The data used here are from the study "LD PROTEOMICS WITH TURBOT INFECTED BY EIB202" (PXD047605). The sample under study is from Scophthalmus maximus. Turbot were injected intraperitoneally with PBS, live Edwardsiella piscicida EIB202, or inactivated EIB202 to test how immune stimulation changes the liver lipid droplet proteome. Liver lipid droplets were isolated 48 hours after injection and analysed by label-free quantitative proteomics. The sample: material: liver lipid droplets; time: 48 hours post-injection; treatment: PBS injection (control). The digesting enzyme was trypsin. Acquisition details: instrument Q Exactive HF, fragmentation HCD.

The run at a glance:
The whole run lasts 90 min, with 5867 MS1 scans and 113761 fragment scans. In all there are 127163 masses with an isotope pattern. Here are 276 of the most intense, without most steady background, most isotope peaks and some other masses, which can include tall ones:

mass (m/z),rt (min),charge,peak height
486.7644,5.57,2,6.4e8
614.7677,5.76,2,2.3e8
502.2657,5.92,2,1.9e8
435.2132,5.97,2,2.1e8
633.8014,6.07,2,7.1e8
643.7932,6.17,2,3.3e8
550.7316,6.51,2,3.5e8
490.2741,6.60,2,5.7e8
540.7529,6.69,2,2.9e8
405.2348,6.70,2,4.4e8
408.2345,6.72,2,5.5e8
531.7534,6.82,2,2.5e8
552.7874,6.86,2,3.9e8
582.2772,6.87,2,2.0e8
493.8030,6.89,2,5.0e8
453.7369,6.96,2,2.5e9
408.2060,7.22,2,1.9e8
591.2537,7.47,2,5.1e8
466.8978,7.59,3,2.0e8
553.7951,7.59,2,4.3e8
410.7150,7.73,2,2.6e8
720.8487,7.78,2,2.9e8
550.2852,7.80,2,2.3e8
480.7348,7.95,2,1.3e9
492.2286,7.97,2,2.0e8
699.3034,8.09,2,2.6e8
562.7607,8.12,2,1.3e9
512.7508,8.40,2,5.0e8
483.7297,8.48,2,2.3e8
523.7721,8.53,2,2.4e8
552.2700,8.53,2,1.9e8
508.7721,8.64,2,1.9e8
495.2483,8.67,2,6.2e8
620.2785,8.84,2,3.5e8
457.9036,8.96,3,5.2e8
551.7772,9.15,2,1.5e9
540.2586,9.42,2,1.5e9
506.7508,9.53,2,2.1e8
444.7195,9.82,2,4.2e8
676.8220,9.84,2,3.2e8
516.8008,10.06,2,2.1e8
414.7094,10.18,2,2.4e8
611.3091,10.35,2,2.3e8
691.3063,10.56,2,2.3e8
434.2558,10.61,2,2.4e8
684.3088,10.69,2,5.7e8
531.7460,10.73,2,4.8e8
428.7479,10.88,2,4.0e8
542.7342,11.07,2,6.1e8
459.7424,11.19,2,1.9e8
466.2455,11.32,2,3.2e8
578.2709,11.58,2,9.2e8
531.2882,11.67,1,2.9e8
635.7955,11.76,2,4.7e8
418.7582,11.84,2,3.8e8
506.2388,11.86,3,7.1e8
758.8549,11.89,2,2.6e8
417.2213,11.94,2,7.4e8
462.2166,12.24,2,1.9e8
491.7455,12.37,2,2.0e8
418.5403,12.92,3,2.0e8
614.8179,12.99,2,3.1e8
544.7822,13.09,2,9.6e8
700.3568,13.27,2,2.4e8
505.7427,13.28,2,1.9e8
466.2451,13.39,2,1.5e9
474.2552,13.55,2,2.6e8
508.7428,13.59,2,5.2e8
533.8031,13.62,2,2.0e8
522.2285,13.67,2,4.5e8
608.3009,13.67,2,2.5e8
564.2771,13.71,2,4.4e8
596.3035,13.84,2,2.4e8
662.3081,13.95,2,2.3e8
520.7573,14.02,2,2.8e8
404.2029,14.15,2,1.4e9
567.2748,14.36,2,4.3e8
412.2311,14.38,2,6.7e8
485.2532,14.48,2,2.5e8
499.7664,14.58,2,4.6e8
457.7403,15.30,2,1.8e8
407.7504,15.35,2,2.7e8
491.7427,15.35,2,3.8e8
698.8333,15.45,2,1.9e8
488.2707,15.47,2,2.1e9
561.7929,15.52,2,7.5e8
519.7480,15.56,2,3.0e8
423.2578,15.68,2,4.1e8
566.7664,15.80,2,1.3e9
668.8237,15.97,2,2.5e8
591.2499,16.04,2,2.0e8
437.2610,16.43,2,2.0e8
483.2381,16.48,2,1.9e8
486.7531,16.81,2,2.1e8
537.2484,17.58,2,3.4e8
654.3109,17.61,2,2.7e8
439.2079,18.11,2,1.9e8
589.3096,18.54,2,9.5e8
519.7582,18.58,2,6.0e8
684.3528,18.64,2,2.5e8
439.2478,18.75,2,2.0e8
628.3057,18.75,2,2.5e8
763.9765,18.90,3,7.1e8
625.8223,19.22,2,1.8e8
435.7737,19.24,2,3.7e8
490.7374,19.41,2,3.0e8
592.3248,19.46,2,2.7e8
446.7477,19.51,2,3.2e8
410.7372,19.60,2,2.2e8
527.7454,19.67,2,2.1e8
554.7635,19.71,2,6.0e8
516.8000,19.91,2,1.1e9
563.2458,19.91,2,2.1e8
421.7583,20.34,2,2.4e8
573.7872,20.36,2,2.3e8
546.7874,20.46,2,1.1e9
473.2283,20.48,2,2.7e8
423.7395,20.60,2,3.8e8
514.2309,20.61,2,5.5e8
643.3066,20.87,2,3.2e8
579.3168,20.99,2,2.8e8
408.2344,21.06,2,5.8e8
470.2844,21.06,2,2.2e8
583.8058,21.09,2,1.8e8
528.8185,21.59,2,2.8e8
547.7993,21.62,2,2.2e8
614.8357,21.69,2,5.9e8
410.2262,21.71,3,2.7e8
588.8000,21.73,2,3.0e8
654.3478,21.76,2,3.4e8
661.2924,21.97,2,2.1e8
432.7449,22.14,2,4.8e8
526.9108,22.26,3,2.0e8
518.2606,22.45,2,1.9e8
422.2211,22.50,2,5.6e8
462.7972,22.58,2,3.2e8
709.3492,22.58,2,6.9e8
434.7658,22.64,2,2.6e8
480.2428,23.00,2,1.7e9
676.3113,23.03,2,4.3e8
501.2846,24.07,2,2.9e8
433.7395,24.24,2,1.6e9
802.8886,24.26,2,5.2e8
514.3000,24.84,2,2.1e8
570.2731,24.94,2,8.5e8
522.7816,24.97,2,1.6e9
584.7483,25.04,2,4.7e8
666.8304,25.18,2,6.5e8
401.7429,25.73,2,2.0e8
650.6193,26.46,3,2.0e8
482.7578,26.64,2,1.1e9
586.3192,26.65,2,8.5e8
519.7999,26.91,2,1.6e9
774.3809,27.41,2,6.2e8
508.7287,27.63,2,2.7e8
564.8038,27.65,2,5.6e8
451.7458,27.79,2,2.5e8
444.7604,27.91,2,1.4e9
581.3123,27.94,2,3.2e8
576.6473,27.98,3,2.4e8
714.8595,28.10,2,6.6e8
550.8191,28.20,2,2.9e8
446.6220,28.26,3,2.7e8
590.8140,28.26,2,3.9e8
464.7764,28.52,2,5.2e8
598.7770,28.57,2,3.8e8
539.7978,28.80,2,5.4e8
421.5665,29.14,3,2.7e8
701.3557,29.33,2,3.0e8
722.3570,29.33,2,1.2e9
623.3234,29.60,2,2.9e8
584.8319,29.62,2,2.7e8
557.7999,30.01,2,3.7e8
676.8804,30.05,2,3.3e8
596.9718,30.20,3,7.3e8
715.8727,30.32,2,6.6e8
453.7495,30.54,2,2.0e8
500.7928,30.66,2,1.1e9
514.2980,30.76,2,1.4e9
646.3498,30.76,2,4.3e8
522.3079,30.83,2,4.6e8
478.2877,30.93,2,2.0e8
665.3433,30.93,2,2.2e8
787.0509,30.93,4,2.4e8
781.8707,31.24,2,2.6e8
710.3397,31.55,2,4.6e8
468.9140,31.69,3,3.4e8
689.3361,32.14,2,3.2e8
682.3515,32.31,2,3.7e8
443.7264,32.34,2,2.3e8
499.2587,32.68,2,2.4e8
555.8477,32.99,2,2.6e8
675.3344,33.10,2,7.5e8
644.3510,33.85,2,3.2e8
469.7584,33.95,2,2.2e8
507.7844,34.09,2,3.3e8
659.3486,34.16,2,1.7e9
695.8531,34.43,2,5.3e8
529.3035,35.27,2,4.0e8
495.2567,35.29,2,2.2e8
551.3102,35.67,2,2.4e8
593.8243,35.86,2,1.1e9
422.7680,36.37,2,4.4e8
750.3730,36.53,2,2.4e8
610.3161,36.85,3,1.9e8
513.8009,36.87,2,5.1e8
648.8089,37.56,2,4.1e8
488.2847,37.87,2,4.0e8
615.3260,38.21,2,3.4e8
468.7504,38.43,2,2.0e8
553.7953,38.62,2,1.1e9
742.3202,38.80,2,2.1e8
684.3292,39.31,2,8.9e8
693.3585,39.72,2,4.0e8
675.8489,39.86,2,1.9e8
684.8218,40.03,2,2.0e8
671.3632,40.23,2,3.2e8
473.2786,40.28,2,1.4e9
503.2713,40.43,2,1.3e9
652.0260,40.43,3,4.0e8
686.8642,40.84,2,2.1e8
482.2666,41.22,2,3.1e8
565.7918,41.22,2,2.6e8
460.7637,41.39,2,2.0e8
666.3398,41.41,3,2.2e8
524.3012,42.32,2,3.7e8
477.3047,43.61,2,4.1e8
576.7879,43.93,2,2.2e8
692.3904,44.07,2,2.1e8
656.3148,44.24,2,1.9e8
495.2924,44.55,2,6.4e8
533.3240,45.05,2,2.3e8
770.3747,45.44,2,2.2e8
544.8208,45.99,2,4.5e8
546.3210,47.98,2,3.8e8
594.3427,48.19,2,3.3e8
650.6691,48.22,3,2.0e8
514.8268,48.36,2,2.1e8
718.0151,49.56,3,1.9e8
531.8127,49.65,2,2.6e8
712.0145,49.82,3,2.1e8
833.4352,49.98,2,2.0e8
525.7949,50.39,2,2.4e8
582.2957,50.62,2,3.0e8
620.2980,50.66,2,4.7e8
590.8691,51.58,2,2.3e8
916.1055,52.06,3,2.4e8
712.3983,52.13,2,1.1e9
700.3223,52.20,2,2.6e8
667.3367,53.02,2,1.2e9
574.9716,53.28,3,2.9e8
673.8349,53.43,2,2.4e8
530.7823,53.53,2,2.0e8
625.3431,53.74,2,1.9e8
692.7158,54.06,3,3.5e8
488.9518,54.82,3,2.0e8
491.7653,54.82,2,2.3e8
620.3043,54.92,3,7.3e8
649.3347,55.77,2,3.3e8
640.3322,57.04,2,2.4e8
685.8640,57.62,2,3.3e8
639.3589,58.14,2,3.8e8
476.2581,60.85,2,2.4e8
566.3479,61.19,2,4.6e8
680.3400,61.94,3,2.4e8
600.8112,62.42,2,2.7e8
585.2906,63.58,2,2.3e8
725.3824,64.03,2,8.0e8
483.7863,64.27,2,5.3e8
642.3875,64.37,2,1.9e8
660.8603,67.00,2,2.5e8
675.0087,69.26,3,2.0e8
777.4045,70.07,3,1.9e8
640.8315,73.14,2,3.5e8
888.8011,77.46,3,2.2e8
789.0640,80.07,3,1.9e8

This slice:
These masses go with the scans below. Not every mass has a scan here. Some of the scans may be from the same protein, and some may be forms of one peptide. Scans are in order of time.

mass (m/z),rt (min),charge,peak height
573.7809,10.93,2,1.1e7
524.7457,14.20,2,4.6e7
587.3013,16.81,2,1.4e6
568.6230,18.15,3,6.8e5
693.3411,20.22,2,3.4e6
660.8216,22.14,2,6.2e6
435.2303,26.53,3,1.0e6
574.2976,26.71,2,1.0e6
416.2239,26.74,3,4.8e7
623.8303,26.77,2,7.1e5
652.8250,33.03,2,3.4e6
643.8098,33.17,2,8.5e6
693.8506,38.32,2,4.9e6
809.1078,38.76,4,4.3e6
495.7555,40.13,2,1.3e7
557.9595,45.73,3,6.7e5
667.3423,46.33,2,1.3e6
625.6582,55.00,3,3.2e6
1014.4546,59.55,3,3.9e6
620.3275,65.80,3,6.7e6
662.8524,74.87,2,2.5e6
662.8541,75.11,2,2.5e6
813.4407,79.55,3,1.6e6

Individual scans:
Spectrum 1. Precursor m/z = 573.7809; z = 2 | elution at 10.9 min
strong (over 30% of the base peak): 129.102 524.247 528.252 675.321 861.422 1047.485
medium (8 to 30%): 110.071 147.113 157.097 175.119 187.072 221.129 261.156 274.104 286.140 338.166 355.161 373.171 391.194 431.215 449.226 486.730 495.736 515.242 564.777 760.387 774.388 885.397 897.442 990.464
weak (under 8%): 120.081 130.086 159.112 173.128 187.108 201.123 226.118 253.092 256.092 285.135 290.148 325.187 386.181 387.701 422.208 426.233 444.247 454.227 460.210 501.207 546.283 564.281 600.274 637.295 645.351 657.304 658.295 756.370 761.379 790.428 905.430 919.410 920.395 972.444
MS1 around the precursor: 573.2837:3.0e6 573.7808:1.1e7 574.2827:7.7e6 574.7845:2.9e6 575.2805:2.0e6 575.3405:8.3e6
Likeliest peptide: VGESVFHTDR, confident, 99%
Protein: GATA-type domain-containing protein (F2P81_000677, A0A6A4TV45)
Fragment matches:
mz,ion
175.12,y1
290.15,y2
391.19,y3
528.25,y4
675.32,y5
338.17,y5++
774.39,y6
387.70,y6++
861.42,y7
431.22,y7++
990.46,y8
495.74,y8++
1047.49,y9
524.25,y9++
157.10,b2
286.14,b3
373.17,b4
756.37,b7
972.44,b9
486.73,b9++
658.30,y5-NH3
422.21,y7-H2O++
515.24,y9-H2O++
355.16,b4-H2O
454.23,b5-H2O
129.10,a2
564.78,parent-H2O++
159.11,internal SV-CO
187.07,internal GE
187.11,internal SV
256.09,internal GES-H2O
274.10,internal GES
285.14,internal FH
386.18,internal FHT
501.21,internal FHTD
110.07,imm H
120.08,imm F

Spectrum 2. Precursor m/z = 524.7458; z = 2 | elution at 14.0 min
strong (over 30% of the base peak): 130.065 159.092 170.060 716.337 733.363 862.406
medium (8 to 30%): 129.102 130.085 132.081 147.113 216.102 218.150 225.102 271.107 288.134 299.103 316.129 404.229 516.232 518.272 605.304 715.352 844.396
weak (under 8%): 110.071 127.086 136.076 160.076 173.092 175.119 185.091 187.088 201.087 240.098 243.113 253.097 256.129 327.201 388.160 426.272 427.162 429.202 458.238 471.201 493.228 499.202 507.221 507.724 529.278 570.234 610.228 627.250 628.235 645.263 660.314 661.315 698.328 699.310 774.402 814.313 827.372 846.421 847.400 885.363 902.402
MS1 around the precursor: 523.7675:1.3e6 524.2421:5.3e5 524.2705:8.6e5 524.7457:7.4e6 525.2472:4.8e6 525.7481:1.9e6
Likeliest peptide: WEQSNWAK, confident, 99%
Protein: Large ribosomal subunit protein eL14 (F2P81_001290, A0A6A4TL90)
Fragment matches:
mz,ion
147.11,y1
218.15,y2
404.23,y3
518.27,y4
605.30,y5
733.36,y6
862.41,y7
316.13,b2
645.26,b5
129.10,y1-H2O
130.09,y1-NH3
715.35,y6-H2O
716.34,y6-NH3
844.40,y7-H2O
427.16,b3-NH3
627.25,b5-H2O
628.24,b5-NH3
814.31,b6-NH3
288.13,a2
516.23,parent-NH3++
388.16,internal SNW
159.09,imm W

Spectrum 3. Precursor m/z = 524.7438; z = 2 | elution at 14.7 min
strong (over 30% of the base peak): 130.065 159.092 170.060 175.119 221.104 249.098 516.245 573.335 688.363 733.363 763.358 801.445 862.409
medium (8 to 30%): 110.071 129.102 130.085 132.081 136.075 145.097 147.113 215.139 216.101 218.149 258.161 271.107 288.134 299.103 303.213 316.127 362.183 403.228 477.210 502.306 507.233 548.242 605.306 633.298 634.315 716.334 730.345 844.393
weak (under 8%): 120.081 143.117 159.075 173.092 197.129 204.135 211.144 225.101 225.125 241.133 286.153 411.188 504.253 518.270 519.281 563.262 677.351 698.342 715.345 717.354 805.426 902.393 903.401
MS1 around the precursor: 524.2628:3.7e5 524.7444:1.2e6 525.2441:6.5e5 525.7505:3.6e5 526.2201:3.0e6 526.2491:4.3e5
Same precursor as scan 2. Recurring here: scan 2's b2, y1, y2, y4, y5, y6 and y7.
Likeliest peptide: WEQSNWAK, confident, 99%
Protein: Large ribosomal subunit protein eL14 (F2P81_001290, A0A6A4TL90)
Fragment matches:
mz,ion
147.11,y1
218.15,y2
518.27,y4
605.31,y5
733.36,y6
862.41,y7
316.13,b2
902.39,b7
129.10,y1-H2O
130.09,y1-NH3
715.35,y6-H2O
716.33,y6-NH3
844.39,y7-H2O
288.13,a2
159.09,imm W
903.40,b7 iso1

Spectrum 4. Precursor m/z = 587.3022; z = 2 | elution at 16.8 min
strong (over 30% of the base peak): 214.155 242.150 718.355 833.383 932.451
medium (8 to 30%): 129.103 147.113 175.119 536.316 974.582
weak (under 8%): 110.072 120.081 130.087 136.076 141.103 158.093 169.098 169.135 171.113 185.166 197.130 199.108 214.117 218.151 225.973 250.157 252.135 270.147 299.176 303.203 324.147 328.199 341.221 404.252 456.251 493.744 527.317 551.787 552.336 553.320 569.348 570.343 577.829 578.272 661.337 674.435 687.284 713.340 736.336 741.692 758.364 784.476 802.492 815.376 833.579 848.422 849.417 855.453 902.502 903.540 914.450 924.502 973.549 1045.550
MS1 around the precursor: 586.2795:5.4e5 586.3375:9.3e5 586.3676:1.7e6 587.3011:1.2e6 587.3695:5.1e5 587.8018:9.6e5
Likeliest peptide: (cam)-ALVDGPC(cam)TGVK, tentative, 55%
Protein: Large ribosomal subunit protein eL14 (F2P81_001290, A0A6A4TL90), if the peptide is right
Fragment matches:
mz,ion
147.11,y1
303.20,y3
404.25,y4
661.34,y6
718.36,y7
833.38,y8
932.45,y9
242.15,b2
341.22,b3
456.25,b4
129.10,y1-H2O
130.09,y1-NH3
815.38,y8-H2O
914.45,y9-H2O
214.16,a2

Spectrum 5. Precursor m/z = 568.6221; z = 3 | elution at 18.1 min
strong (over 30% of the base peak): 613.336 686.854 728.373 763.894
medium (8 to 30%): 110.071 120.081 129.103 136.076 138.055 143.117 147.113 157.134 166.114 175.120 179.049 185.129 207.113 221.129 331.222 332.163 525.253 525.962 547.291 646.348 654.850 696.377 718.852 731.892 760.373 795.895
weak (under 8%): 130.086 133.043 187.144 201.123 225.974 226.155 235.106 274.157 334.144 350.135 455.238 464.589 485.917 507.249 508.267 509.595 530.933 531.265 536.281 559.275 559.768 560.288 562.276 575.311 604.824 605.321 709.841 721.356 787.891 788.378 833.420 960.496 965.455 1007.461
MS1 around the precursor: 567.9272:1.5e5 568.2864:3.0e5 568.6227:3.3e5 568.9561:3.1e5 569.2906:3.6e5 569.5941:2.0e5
Likeliest peptide: IAM(ox)M(ox)PLLQAEQDRR, confident, 99%
Protein: GATA-type domain-containing protein (F2P81_000677, A0A6A4TV45)
Fragment matches:
mz,ion
175.12,y1
331.22,y2
166.11,y2++
508.27,y8++
613.34,y10++
686.85,y11++
760.37,y12++
507.25,y12+++
795.90,y13++
530.93,y13+++
185.13,b2
332.16,b3
604.82,y10-NH3++
728.37,y12-CH4SO++
763.89,y13-CH4SO++
157.13,a2
547.29,parent-CH4SO+++
531.27,y13+++ iso1
605.32,y10-NH3++ iso1

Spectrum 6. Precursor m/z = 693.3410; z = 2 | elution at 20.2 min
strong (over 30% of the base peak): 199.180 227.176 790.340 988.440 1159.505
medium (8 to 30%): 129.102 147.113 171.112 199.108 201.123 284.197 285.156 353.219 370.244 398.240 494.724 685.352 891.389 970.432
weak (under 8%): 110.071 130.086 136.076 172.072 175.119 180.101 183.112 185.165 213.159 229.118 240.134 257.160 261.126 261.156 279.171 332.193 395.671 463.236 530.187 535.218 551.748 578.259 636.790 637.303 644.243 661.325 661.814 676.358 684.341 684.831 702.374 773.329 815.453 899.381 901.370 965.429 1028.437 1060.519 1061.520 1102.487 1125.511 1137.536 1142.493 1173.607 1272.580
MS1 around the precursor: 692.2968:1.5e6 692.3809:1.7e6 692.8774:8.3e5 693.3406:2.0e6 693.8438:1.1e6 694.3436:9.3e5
Likeliest peptide: ILGNPTPDDMANK, confident, 99%
Protein: Glutathione S-transferase LANCL1 (F2P81_002267, A0A6A4TMZ3)
Fragment matches:
mz,ion
147.11,y1
261.16,y2
332.19,y3
463.24,y4
578.26,y5
790.34,y7
395.67,y7++
891.39,y8
988.44,y9
494.72,y9++
1102.49,y10
551.75,y10++
1159.51,y11
1272.58,y12
227.18,b2
284.20,b3
398.24,b4
129.10,y1-H2O
130.09,y1-NH3
970.43,y9-H2O
199.18,a2
370.24,a4
684.34,parent-H2O++
684.83,parent-NH3++
171.11,internal LG
172.07,internal GN
199.11,internal PT
285.16,internal LGN

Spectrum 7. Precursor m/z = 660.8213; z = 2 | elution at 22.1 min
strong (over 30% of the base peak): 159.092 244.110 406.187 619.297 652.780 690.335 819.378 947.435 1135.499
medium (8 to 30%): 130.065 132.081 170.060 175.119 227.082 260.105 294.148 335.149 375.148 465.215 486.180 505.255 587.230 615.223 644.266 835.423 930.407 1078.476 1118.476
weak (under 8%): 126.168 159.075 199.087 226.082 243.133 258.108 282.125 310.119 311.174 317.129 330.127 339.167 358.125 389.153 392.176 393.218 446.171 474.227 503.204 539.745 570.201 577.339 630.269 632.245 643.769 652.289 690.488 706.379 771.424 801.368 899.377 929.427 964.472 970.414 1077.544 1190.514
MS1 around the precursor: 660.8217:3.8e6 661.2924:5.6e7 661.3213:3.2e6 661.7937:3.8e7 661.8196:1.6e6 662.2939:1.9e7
Likeliest peptide: ENLEEEAIVM(ox)K, fairly confident, 90%
Protein: GATA-type domain-containing protein (F2P81_000677, A0A6A4TV45)
Fragment matches:
mz,ion
294.15,y2
393.22,y3
577.34,y5
706.38,y6
835.42,y7
964.47,y8
1077.54,y9
771.42,y7-CH4SO
947.44,y8-NH3
474.23,y8-NH3++
226.08,b2-H2O
339.17,b3-H2O
Looks chimeric with: WGMQEANVAC(cam)R (2+, m/z 661.29): y1 175.12, b2 244.11, y2 335.15, b3 375.15, y3 406.19, b4 503.20, y4 505.26, y5 619.30, b5 632.25, y6 690.34, y7 819.38, y9 1078.48, y10 1135.50

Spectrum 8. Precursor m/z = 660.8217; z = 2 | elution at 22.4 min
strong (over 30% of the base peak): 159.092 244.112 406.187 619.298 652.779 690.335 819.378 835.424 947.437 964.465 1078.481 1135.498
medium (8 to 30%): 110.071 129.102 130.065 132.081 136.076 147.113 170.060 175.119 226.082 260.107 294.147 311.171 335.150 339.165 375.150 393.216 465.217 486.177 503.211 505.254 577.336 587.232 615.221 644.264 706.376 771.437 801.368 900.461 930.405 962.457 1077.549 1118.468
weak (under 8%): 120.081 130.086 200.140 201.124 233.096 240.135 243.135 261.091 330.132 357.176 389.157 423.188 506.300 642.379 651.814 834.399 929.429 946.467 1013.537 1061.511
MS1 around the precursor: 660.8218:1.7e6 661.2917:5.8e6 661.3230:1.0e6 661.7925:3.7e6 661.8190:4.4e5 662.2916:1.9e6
The same precursor as scan 7 and at about the same time. Recurring here: scan 7's y2, y3, y5, y6, y7, y8 and y9.
Likeliest peptide: ENLEEEAIVM(ox)K, confident, 99%
Protein: GATA-type domain-containing protein (F2P81_000677, A0A6A4TV45)
Fragment matches:
mz,ion
147.11,y1
294.15,y2
393.22,y3
506.30,y4
577.34,y5
706.38,y6
835.42,y7
964.47,y8
1077.55,y9
357.18,b3
129.10,y1-H2O
130.09,y1-NH3
642.38,y6-CH4SO
900.46,y8-CH4SO
947.44,y8-NH3
226.08,b2-H2O
339.17,b3-H2O
651.81,parent-H2O++
330.13,internal EEA
Looks chimeric with: WGMQEANVAC(cam)R (2+, m/z 661.29): y1 175.12, y2 335.15, b3 375.15, y3 406.19, y4 505.25, y5 619.30, y6 690.34, y7 819.38, y9 1078.48, y10 1135.50

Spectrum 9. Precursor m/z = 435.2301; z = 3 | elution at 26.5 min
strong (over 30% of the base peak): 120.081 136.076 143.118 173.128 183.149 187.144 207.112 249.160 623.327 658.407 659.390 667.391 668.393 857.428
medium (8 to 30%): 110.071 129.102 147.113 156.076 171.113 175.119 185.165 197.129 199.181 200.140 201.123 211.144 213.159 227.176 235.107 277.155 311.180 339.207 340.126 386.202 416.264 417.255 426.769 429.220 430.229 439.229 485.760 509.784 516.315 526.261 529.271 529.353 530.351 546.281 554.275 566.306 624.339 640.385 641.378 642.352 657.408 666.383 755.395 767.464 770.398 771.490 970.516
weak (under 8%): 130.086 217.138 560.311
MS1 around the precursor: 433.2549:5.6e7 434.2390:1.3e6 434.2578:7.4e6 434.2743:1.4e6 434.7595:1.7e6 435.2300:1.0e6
Likeliest peptide: VAYLSFGPH(cam)AGK, leaning, 70%
Protein: Large ribosomal subunit protein eL14 (F2P81_001290, A0A6A4TL90), if the peptide is right
Fragment matches:
mz,ion
147.11,y1
566.31,y5
623.33,y6
770.40,y7
857.43,y8
429.22,y8++
970.52,y9
485.76,y9++
171.11,b2
129.10,y1-H2O
130.09,y1-NH3
143.12,a2
110.07,imm H
120.08,imm F
136.08,imm Y

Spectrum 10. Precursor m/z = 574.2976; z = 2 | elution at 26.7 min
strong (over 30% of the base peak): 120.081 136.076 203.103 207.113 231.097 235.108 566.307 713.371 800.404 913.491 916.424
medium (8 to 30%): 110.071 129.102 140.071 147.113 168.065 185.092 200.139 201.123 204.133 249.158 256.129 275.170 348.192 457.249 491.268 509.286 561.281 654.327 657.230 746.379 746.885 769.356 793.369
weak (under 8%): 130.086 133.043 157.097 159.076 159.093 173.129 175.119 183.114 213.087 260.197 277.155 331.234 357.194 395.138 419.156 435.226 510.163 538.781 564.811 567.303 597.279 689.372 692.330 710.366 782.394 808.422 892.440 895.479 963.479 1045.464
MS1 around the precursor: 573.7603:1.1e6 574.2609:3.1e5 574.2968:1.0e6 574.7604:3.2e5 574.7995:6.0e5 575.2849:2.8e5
Likeliest peptide: AYLSFGPHAGK, confident, 99%
Protein: Large ribosomal subunit protein eL14 (F2P81_001290, A0A6A4TL90)
Fragment matches:
mz,ion
147.11,y1
204.13,y2
275.17,y3
509.29,y5
566.31,y6
713.37,y7
357.19,y7++
800.40,y8
913.49,y9
457.25,y9++
538.78,y10++
235.11,b2
348.19,b3
435.23,b4
129.10,y1-H2O
130.09,y1-NH3
782.39,y8-H2O
895.48,y9-H2O
207.11,a2
173.13,internal LS-CO
183.11,internal LS-H2O
201.12,internal LS
249.16,internal YL-CO
277.16,internal YL
110.07,imm H
120.08,imm F
136.08,imm Y

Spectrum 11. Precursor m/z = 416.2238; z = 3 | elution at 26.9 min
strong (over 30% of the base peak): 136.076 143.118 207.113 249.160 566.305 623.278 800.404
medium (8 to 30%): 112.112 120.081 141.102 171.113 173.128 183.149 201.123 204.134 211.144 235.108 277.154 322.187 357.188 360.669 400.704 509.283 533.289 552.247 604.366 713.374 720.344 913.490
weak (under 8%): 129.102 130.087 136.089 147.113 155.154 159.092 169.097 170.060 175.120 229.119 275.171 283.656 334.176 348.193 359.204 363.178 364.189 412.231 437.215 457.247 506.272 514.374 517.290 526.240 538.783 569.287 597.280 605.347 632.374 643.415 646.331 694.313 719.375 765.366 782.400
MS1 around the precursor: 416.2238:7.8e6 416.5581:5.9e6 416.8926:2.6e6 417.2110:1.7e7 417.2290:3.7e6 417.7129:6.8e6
Relative to scan 10, the neutral mass is about 99.07 Da heavier. Recurring here: scan 10's y5, y6, y7, y7++, y8, y9, y9++ and y10++. Moved by the same mass: scan 10's b2 to 334.18 (b3 here).
Likeliest peptide: VAYLSFGPHAGK, confident, 99%
Protein: Large ribosomal subunit protein eL14 (F2P81_001290, A0A6A4TL90)
Fragment matches:
mz,ion
147.11,y1
204.13,y2
275.17,y3
412.23,y4
509.28,y5
566.31,y6
283.66,y6++
713.37,y7
357.19,y7++
800.40,y8
400.70,y8++
913.49,y9
457.25,y9++
538.78,y10++
171.11,b2
334.18,b3
129.10,y1-H2O
130.09,y1-NH3
782.40,y8-H2O
143.12,a2
173.13,internal LS-CO
201.12,internal LS
207.11,internal AY-CO
235.11,internal AY
249.16,internal YL-CO
277.15,internal YL
348.19,internal AYL
363.18,internal GPHA
364.19,internal YLS
120.08,imm F
136.08,imm Y

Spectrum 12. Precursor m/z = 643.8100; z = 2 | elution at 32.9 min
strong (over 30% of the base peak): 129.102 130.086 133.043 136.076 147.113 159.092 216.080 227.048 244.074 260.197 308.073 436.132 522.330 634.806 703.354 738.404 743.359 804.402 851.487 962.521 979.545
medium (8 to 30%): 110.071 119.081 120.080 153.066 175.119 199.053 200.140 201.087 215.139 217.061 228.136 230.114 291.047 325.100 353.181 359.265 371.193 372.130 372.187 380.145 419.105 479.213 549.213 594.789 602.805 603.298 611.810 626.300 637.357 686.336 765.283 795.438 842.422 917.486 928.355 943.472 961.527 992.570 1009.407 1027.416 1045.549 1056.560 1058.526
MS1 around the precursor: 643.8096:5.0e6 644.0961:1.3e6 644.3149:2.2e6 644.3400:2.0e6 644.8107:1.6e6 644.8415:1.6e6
Likeliest peptide: C(cam)M(ox)QLTDYVIK, confident, 99%
Protein: Large ribosomal subunit protein eL14 (F2P81_001290, A0A6A4TL90)
Fragment matches:
mz,ion
147.11,y1
260.20,y2
359.27,y3
522.33,y4
637.36,y5
738.40,y6
851.49,y7
979.55,y8
308.07,b2
436.13,b3
549.21,b4
765.28,b6
928.36,b7
1027.42,b8
129.10,y1-H2O
130.09,y1-NH3
961.53,y8-H2O
962.52,y8-NH3
244.07,b2-CH4SO
419.11,b3-NH3
1009.41,b8-H2O
133.04,a1
611.81,parent-CH4SO++
634.81,parent-H2O++
215.14,internal LT
380.15,internal TDY
479.21,internal TDYV
136.08,imm Y

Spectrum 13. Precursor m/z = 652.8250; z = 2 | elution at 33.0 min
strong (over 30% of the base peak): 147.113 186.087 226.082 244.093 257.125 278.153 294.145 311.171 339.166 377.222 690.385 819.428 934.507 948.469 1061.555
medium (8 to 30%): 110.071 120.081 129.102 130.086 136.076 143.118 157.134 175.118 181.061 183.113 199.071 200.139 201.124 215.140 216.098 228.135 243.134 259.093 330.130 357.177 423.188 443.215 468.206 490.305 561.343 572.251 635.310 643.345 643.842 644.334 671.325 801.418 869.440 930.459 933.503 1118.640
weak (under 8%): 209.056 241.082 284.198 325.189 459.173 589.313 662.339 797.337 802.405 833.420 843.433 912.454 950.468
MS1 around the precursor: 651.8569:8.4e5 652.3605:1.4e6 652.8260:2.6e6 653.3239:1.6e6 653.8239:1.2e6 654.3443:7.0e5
Against scan 7, the neutral mass is about 15.99 Da lighter. Moved by the same mass: that scan's y2 to 278.15, y3 to 377.22, y5 to 561.34, y6 to 690.39, y7 to 819.43.
Likeliest peptide: ENLEEEAIVMK, confident, 99%
Protein: GATA-type domain-containing protein (F2P81_000677, A0A6A4TV45)
Fragment matches:
mz,ion
147.11,y1
278.15,y2
377.22,y3
490.31,y4
561.34,y5
690.39,y6
819.43,y7
948.47,y8
1061.56,y9
244.09,b2
357.18,b3
129.10,y1-H2O
130.09,y1-NH3
801.42,y7-H2O
802.41,y7-NH3
930.46,y8-H2O
226.08,b2-H2O
339.17,b3-H2O
468.21,b4-H2O
797.34,b7-H2O
216.10,a2
200.14,internal NL-CO
215.14,internal LE-CO
228.14,internal NL
241.08,internal EE-H2O
243.13,internal LE
259.09,internal EE
284.20,internal AIV
330.13,internal EEA
443.22,internal EEAI
459.17,internal EEEA

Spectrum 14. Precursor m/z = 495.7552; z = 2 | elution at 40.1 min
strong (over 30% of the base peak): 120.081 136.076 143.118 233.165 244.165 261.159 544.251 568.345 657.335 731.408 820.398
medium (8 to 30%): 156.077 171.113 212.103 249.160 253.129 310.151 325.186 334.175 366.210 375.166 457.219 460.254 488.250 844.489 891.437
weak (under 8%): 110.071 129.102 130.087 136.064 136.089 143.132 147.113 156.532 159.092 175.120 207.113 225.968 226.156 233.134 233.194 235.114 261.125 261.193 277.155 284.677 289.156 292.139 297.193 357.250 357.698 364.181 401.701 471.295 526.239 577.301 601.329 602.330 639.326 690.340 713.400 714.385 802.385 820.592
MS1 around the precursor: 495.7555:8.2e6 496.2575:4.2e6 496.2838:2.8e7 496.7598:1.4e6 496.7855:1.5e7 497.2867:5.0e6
Relative to scan 11, the neutral mass is about 256.15 Da lighter. The peaks in common include scan 11's b2 and b3. Shifted by that mass: scan 11's y4 to 156.08 (y1 here), y5 to 253.13 (y2 here), y6 to 310.15 (y3 here), y7 to 457.22 (y4 here), y8 to 544.25 (y5 here).
Likeliest peptide: VAYLSFGPH, confident, 99%
Protein: Large ribosomal subunit protein eL14 (F2P81_001290, A0A6A4TL90)
Fragment matches:
mz,ion
156.08,y1
253.13,y2
310.15,y3
457.22,y4
544.25,y5
657.34,y6
820.40,y7
891.44,y8
171.11,b2
334.18,b3
292.14,y3-H2O
526.24,y5-H2O
639.33,y6-H2O
802.39,y7-H2O
401.70,y7-H2O++
143.12,a2
249.16,internal YL-CO
277.16,internal YL
110.07,imm H
120.08,imm F
136.08,imm Y

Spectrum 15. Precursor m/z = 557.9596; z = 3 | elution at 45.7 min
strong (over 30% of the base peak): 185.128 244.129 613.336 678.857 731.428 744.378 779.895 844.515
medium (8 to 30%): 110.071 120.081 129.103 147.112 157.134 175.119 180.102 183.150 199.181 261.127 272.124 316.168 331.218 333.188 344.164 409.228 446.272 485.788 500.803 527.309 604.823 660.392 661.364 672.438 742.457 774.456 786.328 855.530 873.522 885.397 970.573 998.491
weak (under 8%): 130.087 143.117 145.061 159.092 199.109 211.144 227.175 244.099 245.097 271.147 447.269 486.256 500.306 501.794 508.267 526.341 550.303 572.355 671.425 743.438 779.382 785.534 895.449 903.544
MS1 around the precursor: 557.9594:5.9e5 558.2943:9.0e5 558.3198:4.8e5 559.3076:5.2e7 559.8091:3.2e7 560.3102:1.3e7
Compared with scan 5, the neutral mass is about 31.99 Da lighter. Recurring here: that scan's b2, y1, y2, y8++ and y10++. Shifted by that mass, divided by the ion's charge: scan 5's y12++ to 744.38, y13++ to 779.90.
Likeliest peptide: IAMMPLLQAEQDRR, confident, 99%
Protein: GATA-type domain-containing protein (F2P81_000677, A0A6A4TV45)
Fragment matches:
mz,ion
175.12,y1
331.22,y2
508.27,y8++
613.34,y10++
678.86,y11++
744.38,y12++
779.90,y13++
185.13,b2
316.17,b3
604.82,y10-NH3++
157.13,a2

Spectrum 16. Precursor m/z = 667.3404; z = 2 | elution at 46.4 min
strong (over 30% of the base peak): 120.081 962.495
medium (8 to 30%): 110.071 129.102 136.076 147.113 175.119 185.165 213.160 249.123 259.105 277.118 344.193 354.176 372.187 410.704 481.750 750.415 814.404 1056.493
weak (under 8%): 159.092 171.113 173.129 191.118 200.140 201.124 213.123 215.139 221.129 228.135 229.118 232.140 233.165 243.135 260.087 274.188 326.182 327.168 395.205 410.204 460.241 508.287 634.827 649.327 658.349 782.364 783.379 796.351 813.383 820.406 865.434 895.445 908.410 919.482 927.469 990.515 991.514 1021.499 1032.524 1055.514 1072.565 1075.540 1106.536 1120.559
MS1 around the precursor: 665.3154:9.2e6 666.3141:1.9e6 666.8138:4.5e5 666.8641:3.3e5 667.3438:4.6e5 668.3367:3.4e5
Likeliest peptide: GSGGLPDELLYGR, confident, 99%
Protein: Glutathione S-transferase LANCL1 (F2P81_002267, A0A6A4TMZ3)
Fragment matches:
mz,ion
175.12,y1
232.14,y2
395.21,y3
508.29,y4
750.42,y6
865.43,y7
962.50,y8
481.75,y8++
259.11,b4
372.19,b5
354.18,b5-H2O
344.19,a5
228.14,internal GGL
136.08,imm Y

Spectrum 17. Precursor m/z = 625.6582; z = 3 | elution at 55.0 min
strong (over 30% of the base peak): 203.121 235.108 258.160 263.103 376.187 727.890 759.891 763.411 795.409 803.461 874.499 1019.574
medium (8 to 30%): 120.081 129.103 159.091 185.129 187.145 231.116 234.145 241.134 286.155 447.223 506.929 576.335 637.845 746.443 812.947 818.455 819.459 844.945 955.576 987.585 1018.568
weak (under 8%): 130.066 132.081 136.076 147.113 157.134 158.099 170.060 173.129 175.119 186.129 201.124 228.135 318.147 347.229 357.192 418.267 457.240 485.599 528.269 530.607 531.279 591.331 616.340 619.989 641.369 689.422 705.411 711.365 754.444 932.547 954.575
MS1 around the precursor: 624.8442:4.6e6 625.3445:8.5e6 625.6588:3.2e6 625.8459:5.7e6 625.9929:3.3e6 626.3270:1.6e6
Likeliest peptide: WVAPM(ox)TEELFNLRPR, fairly confident, 90%
Protein: GATA-type domain-containing protein (F2P81_000677, A0A6A4TV45)
Fragment matches:
mz,ion
175.12,y1
637.85,y10++
711.37,y11++
759.89,y12++
506.93,y12+++
795.41,y13++
530.61,y13+++
844.95,y14++
286.16,b2
357.19,b3
727.89,y12-CH4SO++
763.41,y13-CH4SO++
812.95,y14-CH4SO++
258.16,a2
120.08,imm F
159.09,imm W
Looks chimeric with: DFLAGGISAAISK (2+, m/z 625.34): y1 147.11, y2 234.15, b2 263.10, y3 347.23, b3 376.19, y4 418.27, b4 447.22, y6 576.34, y7 689.42, y8 746.44, y9 803.46, y10 874.50, y11 987.59

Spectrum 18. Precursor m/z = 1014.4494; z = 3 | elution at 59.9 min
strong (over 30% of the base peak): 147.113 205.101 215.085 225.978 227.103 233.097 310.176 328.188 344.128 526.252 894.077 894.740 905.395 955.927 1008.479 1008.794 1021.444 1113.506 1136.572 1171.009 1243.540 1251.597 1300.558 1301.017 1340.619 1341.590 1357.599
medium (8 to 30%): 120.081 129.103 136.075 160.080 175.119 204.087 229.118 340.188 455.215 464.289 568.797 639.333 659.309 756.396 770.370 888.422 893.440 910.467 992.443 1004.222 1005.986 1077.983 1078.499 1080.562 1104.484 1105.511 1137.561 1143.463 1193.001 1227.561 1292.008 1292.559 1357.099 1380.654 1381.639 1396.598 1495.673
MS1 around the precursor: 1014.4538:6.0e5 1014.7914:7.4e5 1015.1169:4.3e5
Likeliest peptide: MTEPEIDALMTGQEDEN(deam)GSVHYEAFVK, confident, 98%
Protein: Glutathione S-transferase LANCL1 (F2P81_002267, A0A6A4TMZ3)
Fragment matches:
mz,ion
147.11,y1
464.29,y4
756.40,y6
893.44,y7
1136.57,y10
568.80,y10++
1251.60,y11
1380.65,y12
1495.67,y13
905.40,y16++
955.93,y17++
1021.44,y18++
1077.98,y19++
1113.51,y20++
1171.01,y21++
1227.56,y22++
1340.62,y24++
894.08,y24+++
233.10,b2
1143.46,b21++
129.10,y1-H2O
1104.48,y20-H2O++
1396.60,y25-NH3++
215.09,b2-H2O
344.13,b3-H2O
205.10,a2
1008.79,parent-NH3+++
227.10,internal EP
229.12,internal ID
340.19,internal PEI
455.22,internal PEID
526.25,internal PEIDA
639.33,internal PEIDAL
120.08,imm F
136.08,imm Y

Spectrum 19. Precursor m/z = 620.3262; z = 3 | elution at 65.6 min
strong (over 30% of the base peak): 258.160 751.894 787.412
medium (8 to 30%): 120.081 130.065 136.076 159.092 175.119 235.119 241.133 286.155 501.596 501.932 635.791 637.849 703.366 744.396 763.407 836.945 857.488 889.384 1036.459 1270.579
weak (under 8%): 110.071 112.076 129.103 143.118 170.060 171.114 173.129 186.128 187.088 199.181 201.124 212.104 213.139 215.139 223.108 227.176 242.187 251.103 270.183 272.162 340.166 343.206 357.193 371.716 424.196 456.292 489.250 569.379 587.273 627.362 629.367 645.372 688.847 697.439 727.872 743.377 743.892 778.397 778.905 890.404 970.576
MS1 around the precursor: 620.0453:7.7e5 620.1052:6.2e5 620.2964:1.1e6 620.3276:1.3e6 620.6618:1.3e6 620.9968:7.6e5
Relative to scan 17, this peptide measures about 16.00 Da lighter. Shared peaks include that scan's b2, b3, y1 and y10++. Shifted by that mass, divided by the ion's charge: that scan's y11++ to 703.37, y12++ to 751.89, y12+++ to 501.60, y13++ to 787.41, y14++ to 836.95.
Likeliest peptide: WVAPMTEELFNLRPR, fairly confident, 90%
Protein: GATA-type domain-containing protein (F2P81_000677, A0A6A4TV45)
Fragment matches:
mz,ion
175.12,y1
637.85,y10++
703.37,y11++
751.89,y12++
501.60,y12+++
787.41,y13++
836.95,y14++
286.16,b2
357.19,b3
743.38,y12-NH3++
778.91,y13-NH3++
258.16,a2
143.12,internal VA-CO
171.11,internal VA
120.08,imm F
159.09,imm W
501.93,y12+++ iso1

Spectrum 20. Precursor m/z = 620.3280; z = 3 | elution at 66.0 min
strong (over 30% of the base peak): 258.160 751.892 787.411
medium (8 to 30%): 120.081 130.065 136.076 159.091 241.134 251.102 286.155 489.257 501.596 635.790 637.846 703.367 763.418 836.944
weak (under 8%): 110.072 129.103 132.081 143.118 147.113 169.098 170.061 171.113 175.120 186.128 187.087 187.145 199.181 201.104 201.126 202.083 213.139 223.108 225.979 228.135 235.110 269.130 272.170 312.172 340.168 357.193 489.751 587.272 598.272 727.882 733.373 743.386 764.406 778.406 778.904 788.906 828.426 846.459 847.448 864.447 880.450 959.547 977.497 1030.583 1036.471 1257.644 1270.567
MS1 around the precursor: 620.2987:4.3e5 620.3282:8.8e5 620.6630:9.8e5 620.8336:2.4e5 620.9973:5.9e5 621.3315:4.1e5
The same precursor as scan 19 and at about the same time. Recurring here: scan 19's b3, y1, y10++, y11++, y12++, y12+++, y13++ and y14++.
Likeliest peptide: WVAPMTEELFNLRPR, confident, 99%
Protein: GATA-type domain-containing protein (F2P81_000677, A0A6A4TV45)
Fragment matches:
mz,ion
175.12,y1
272.17,y2
637.85,y10++
703.37,y11++
751.89,y12++
501.60,y12+++
787.41,y13++
836.94,y14++
286.16,b2
357.19,b3
743.39,y12-NH3++
778.41,y13-H2O++
778.90,y13-NH3++
828.43,y14-NH3++
258.16,a2
143.12,internal VA-CO
169.10,internal AP
171.11,internal VA
228.14,internal NL
120.08,imm F
159.09,imm W

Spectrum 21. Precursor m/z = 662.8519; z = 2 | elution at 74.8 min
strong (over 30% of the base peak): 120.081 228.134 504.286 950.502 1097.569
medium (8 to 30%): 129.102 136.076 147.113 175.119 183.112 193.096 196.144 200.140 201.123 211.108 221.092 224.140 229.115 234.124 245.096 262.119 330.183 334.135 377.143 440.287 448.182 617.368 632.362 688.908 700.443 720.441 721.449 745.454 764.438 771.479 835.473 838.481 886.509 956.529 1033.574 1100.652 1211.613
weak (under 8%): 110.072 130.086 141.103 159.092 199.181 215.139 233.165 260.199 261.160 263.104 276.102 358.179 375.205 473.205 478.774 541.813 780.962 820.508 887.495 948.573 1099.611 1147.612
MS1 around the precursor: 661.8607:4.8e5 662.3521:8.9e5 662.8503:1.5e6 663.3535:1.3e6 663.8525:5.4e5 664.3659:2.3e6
Likeliest peptide: INFDAFLPM(ox)LK, confident, 99%
Protein: Glutathione S-transferase LANCL1 (F2P81_002267, A0A6A4TMZ3)
Fragment matches:
mz,ion
147.11,y1
260.20,y2
504.29,y4
617.37,y5
764.44,y6
835.47,y7
950.50,y8
1097.57,y9
1211.61,y10
228.13,b2
375.21,b3
129.10,y1-H2O
130.09,y1-NH3
440.29,y4-CH4SO
700.44,y6-CH4SO
771.48,y7-CH4SO
886.51,y8-CH4SO
1033.57,y9-CH4SO
1147.61,y10-CH4SO
211.11,b2-NH3
358.18,b3-NH3
473.21,b4-NH3
200.14,a2
233.17,internal FL-CO
234.12,internal NF-CO
245.10,internal PM(ox)
261.16,internal FL
262.12,internal NF
263.10,internal FD
377.14,internal NFD
448.18,internal NFDA
120.08,imm F

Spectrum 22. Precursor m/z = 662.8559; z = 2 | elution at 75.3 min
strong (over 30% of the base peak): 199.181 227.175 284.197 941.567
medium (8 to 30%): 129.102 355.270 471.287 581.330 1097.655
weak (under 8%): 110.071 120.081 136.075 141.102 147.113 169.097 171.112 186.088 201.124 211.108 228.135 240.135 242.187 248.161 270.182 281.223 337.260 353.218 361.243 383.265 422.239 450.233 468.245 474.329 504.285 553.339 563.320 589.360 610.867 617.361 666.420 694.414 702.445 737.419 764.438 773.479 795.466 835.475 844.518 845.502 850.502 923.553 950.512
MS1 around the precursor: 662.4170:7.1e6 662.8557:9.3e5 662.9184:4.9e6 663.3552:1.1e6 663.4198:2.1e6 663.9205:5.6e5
The same precursor as scan 21 and at about the same time. Shared peaks include scan 21's b2, y1, y4, y6 and y7.
Likeliest peptide: INFDAFLPM(ox)LK, fairly confident, 90%
Protein: Glutathione S-transferase LANCL1 (F2P81_002267, A0A6A4TMZ3)
Fragment matches:
mz,ion
147.11,y1
504.29,y4
764.44,y6
835.48,y7
228.14,b2
129.10,y1-H2O
242.19,y2-H2O
211.11,b2-NH3
120.08,imm F
Looks chimeric with: LIGVPAALDLITK (2+, m/z 662.42): b2 227.18, y2 248.16, b3 284.20, y3 361.24, b4 383.27, y4 474.33, y5 589.36, y6 702.45, y7 773.48, y8 844.52, b9 850.50, y9 941.57, y11 1097.66

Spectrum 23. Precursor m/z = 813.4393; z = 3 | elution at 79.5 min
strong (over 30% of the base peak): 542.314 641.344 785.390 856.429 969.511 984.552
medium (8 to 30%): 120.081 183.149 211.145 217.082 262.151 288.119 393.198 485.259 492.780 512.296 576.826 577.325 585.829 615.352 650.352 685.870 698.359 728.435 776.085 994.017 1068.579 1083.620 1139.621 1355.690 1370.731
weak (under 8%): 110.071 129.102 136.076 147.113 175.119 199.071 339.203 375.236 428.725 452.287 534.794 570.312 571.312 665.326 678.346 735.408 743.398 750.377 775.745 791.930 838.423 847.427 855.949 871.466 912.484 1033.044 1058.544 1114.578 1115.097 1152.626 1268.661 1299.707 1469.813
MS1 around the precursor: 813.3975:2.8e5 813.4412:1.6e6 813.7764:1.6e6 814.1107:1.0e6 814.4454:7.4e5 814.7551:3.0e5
Likeliest peptide: IPLQYIQQVSEAVLASGEHLSR, fairly confident, 95%
Protein: Glutathione S-transferase LANCL1 (F2P81_002267, A0A6A4TMZ3)
Fragment matches:
mz,ion
175.12,y1
262.15,y2
375.24,y3
512.30,y4
698.36,y6
785.39,y7
393.20,y7++
856.43,y8
969.51,y9
485.26,y9++
1068.58,y10
534.79,y10++
1139.62,y11
570.31,y11++
1268.66,y12
1355.69,y13
678.35,y13++
855.95,y16++
912.48,y17++
994.02,y18++
1114.58,y20++
743.40,y20+++
775.75,y21+++
211.15,b2
452.29,b4
615.35,b5
728.44,b6
984.55,b8
1083.62,b9
1299.71,b11
1370.73,b12
1469.81,b13
838.42,y8-H2O
847.43,y16-NH3++
183.15,a2
199.07,internal SE-H2O
217.08,internal SE
288.12,internal SEA
339.20,internal PLQ
110.07,imm H
136.08,imm Y
776.09,y21+++ iso1

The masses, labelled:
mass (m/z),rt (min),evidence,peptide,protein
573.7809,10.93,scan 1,VGESVFHTDR,GATA-type domain-containing protein (A0A6A4TV45)
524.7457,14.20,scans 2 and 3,WEQSNWAK,Large ribosomal subunit protein eL14 (A0A6A4TL90)
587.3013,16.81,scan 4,(cam)-ALVDGPC(cam)TGVK (uncertain),"Large ribosomal subunit protein eL14 (A0A6A4TL90), if the peptide is right"
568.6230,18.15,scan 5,IAM(ox)M(ox)PLLQAEQDRR,GATA-type domain-containing protein (A0A6A4TV45)
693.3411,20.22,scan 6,ILGNPTPDDMANK,Glutathione S-transferase LANCL1 (A0A6A4TMZ3)
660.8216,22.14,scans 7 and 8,ENLEEEAIVM(ox)K,GATA-type domain-containing protein (A0A6A4TV45)
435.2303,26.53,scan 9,VAYLSFGPH(cam)AGK (uncertain),"Large ribosomal subunit protein eL14 (A0A6A4TL90), if the peptide is right"
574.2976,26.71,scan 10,AYLSFGPHAGK,Large ribosomal subunit protein eL14 (A0A6A4TL90)
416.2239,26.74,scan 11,VAYLSFGPHAGK,Large ribosomal subunit protein eL14 (A0A6A4TL90)
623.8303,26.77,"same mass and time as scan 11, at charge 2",VAYLSFGPHAGK,Large ribosomal subunit protein eL14 (A0A6A4TL90)
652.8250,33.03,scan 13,ENLEEEAIVMK,GATA-type domain-containing protein (A0A6A4TV45)
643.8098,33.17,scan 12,C(cam)M(ox)QLTDYVIK,Large ribosomal subunit protein eL14 (A0A6A4TL90)
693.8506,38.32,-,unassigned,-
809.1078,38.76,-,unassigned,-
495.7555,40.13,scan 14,VAYLSFGPH,Large ribosomal subunit protein eL14 (A0A6A4TL90)
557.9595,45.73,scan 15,IAMMPLLQAEQDRR,GATA-type domain-containing protein (A0A6A4TV45)
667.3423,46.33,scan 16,GSGGLPDELLYGR,Glutathione S-transferase LANCL1 (A0A6A4TMZ3)
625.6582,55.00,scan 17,WVAPM(ox)TEELFNLRPR,GATA-type domain-containing protein (A0A6A4TV45)
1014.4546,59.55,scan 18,MTEPEIDALMTGQEDEN(deam)GSVHYEAFVK,Glutathione S-transferase LANCL1 (A0A6A4TMZ3)
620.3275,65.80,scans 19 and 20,WVAPMTEELFNLRPR,GATA-type domain-containing protein (A0A6A4TV45)
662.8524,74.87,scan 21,INFDAFLPM(ox)LK,Glutathione S-transferase LANCL1 (A0A6A4TMZ3)
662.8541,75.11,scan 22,INFDAFLPM(ox)LK,Glutathione S-transferase LANCL1 (A0A6A4TMZ3)
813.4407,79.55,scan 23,IPLQYIQQVSEAVLASGEHLSR,Glutathione S-transferase LANCL1 (A0A6A4TMZ3)

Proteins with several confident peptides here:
- Scans 1, 5, 7, 8, 13, 15, 17, 19 and 20: 4 peptides of GATA-type domain-containing protein (F2P81_000677, A0A6A4TV45). These scans cover residues 695-708, 715-725 and 732-756 of its 770 residues.
- Scans 2, 3, 10, 11, 12 and 14: 5 peptides of Large ribosomal subunit protein eL14 (F2P81_001290, A0A6A4TL90). These scans cover residues 67-78, 109-118 and 141-148 of its 192 residues. Scans 4 and 9 may belong here too.
- Scans 6, 16, 18, 21, 22 and 23: 5 peptides of Glutathione S-transferase LANCL1 (F2P81_002267, A0A6A4TMZ3). These scans cover residues 258-270, 289-310, 530-542, 544-554 and 598-624 of its 629 residues.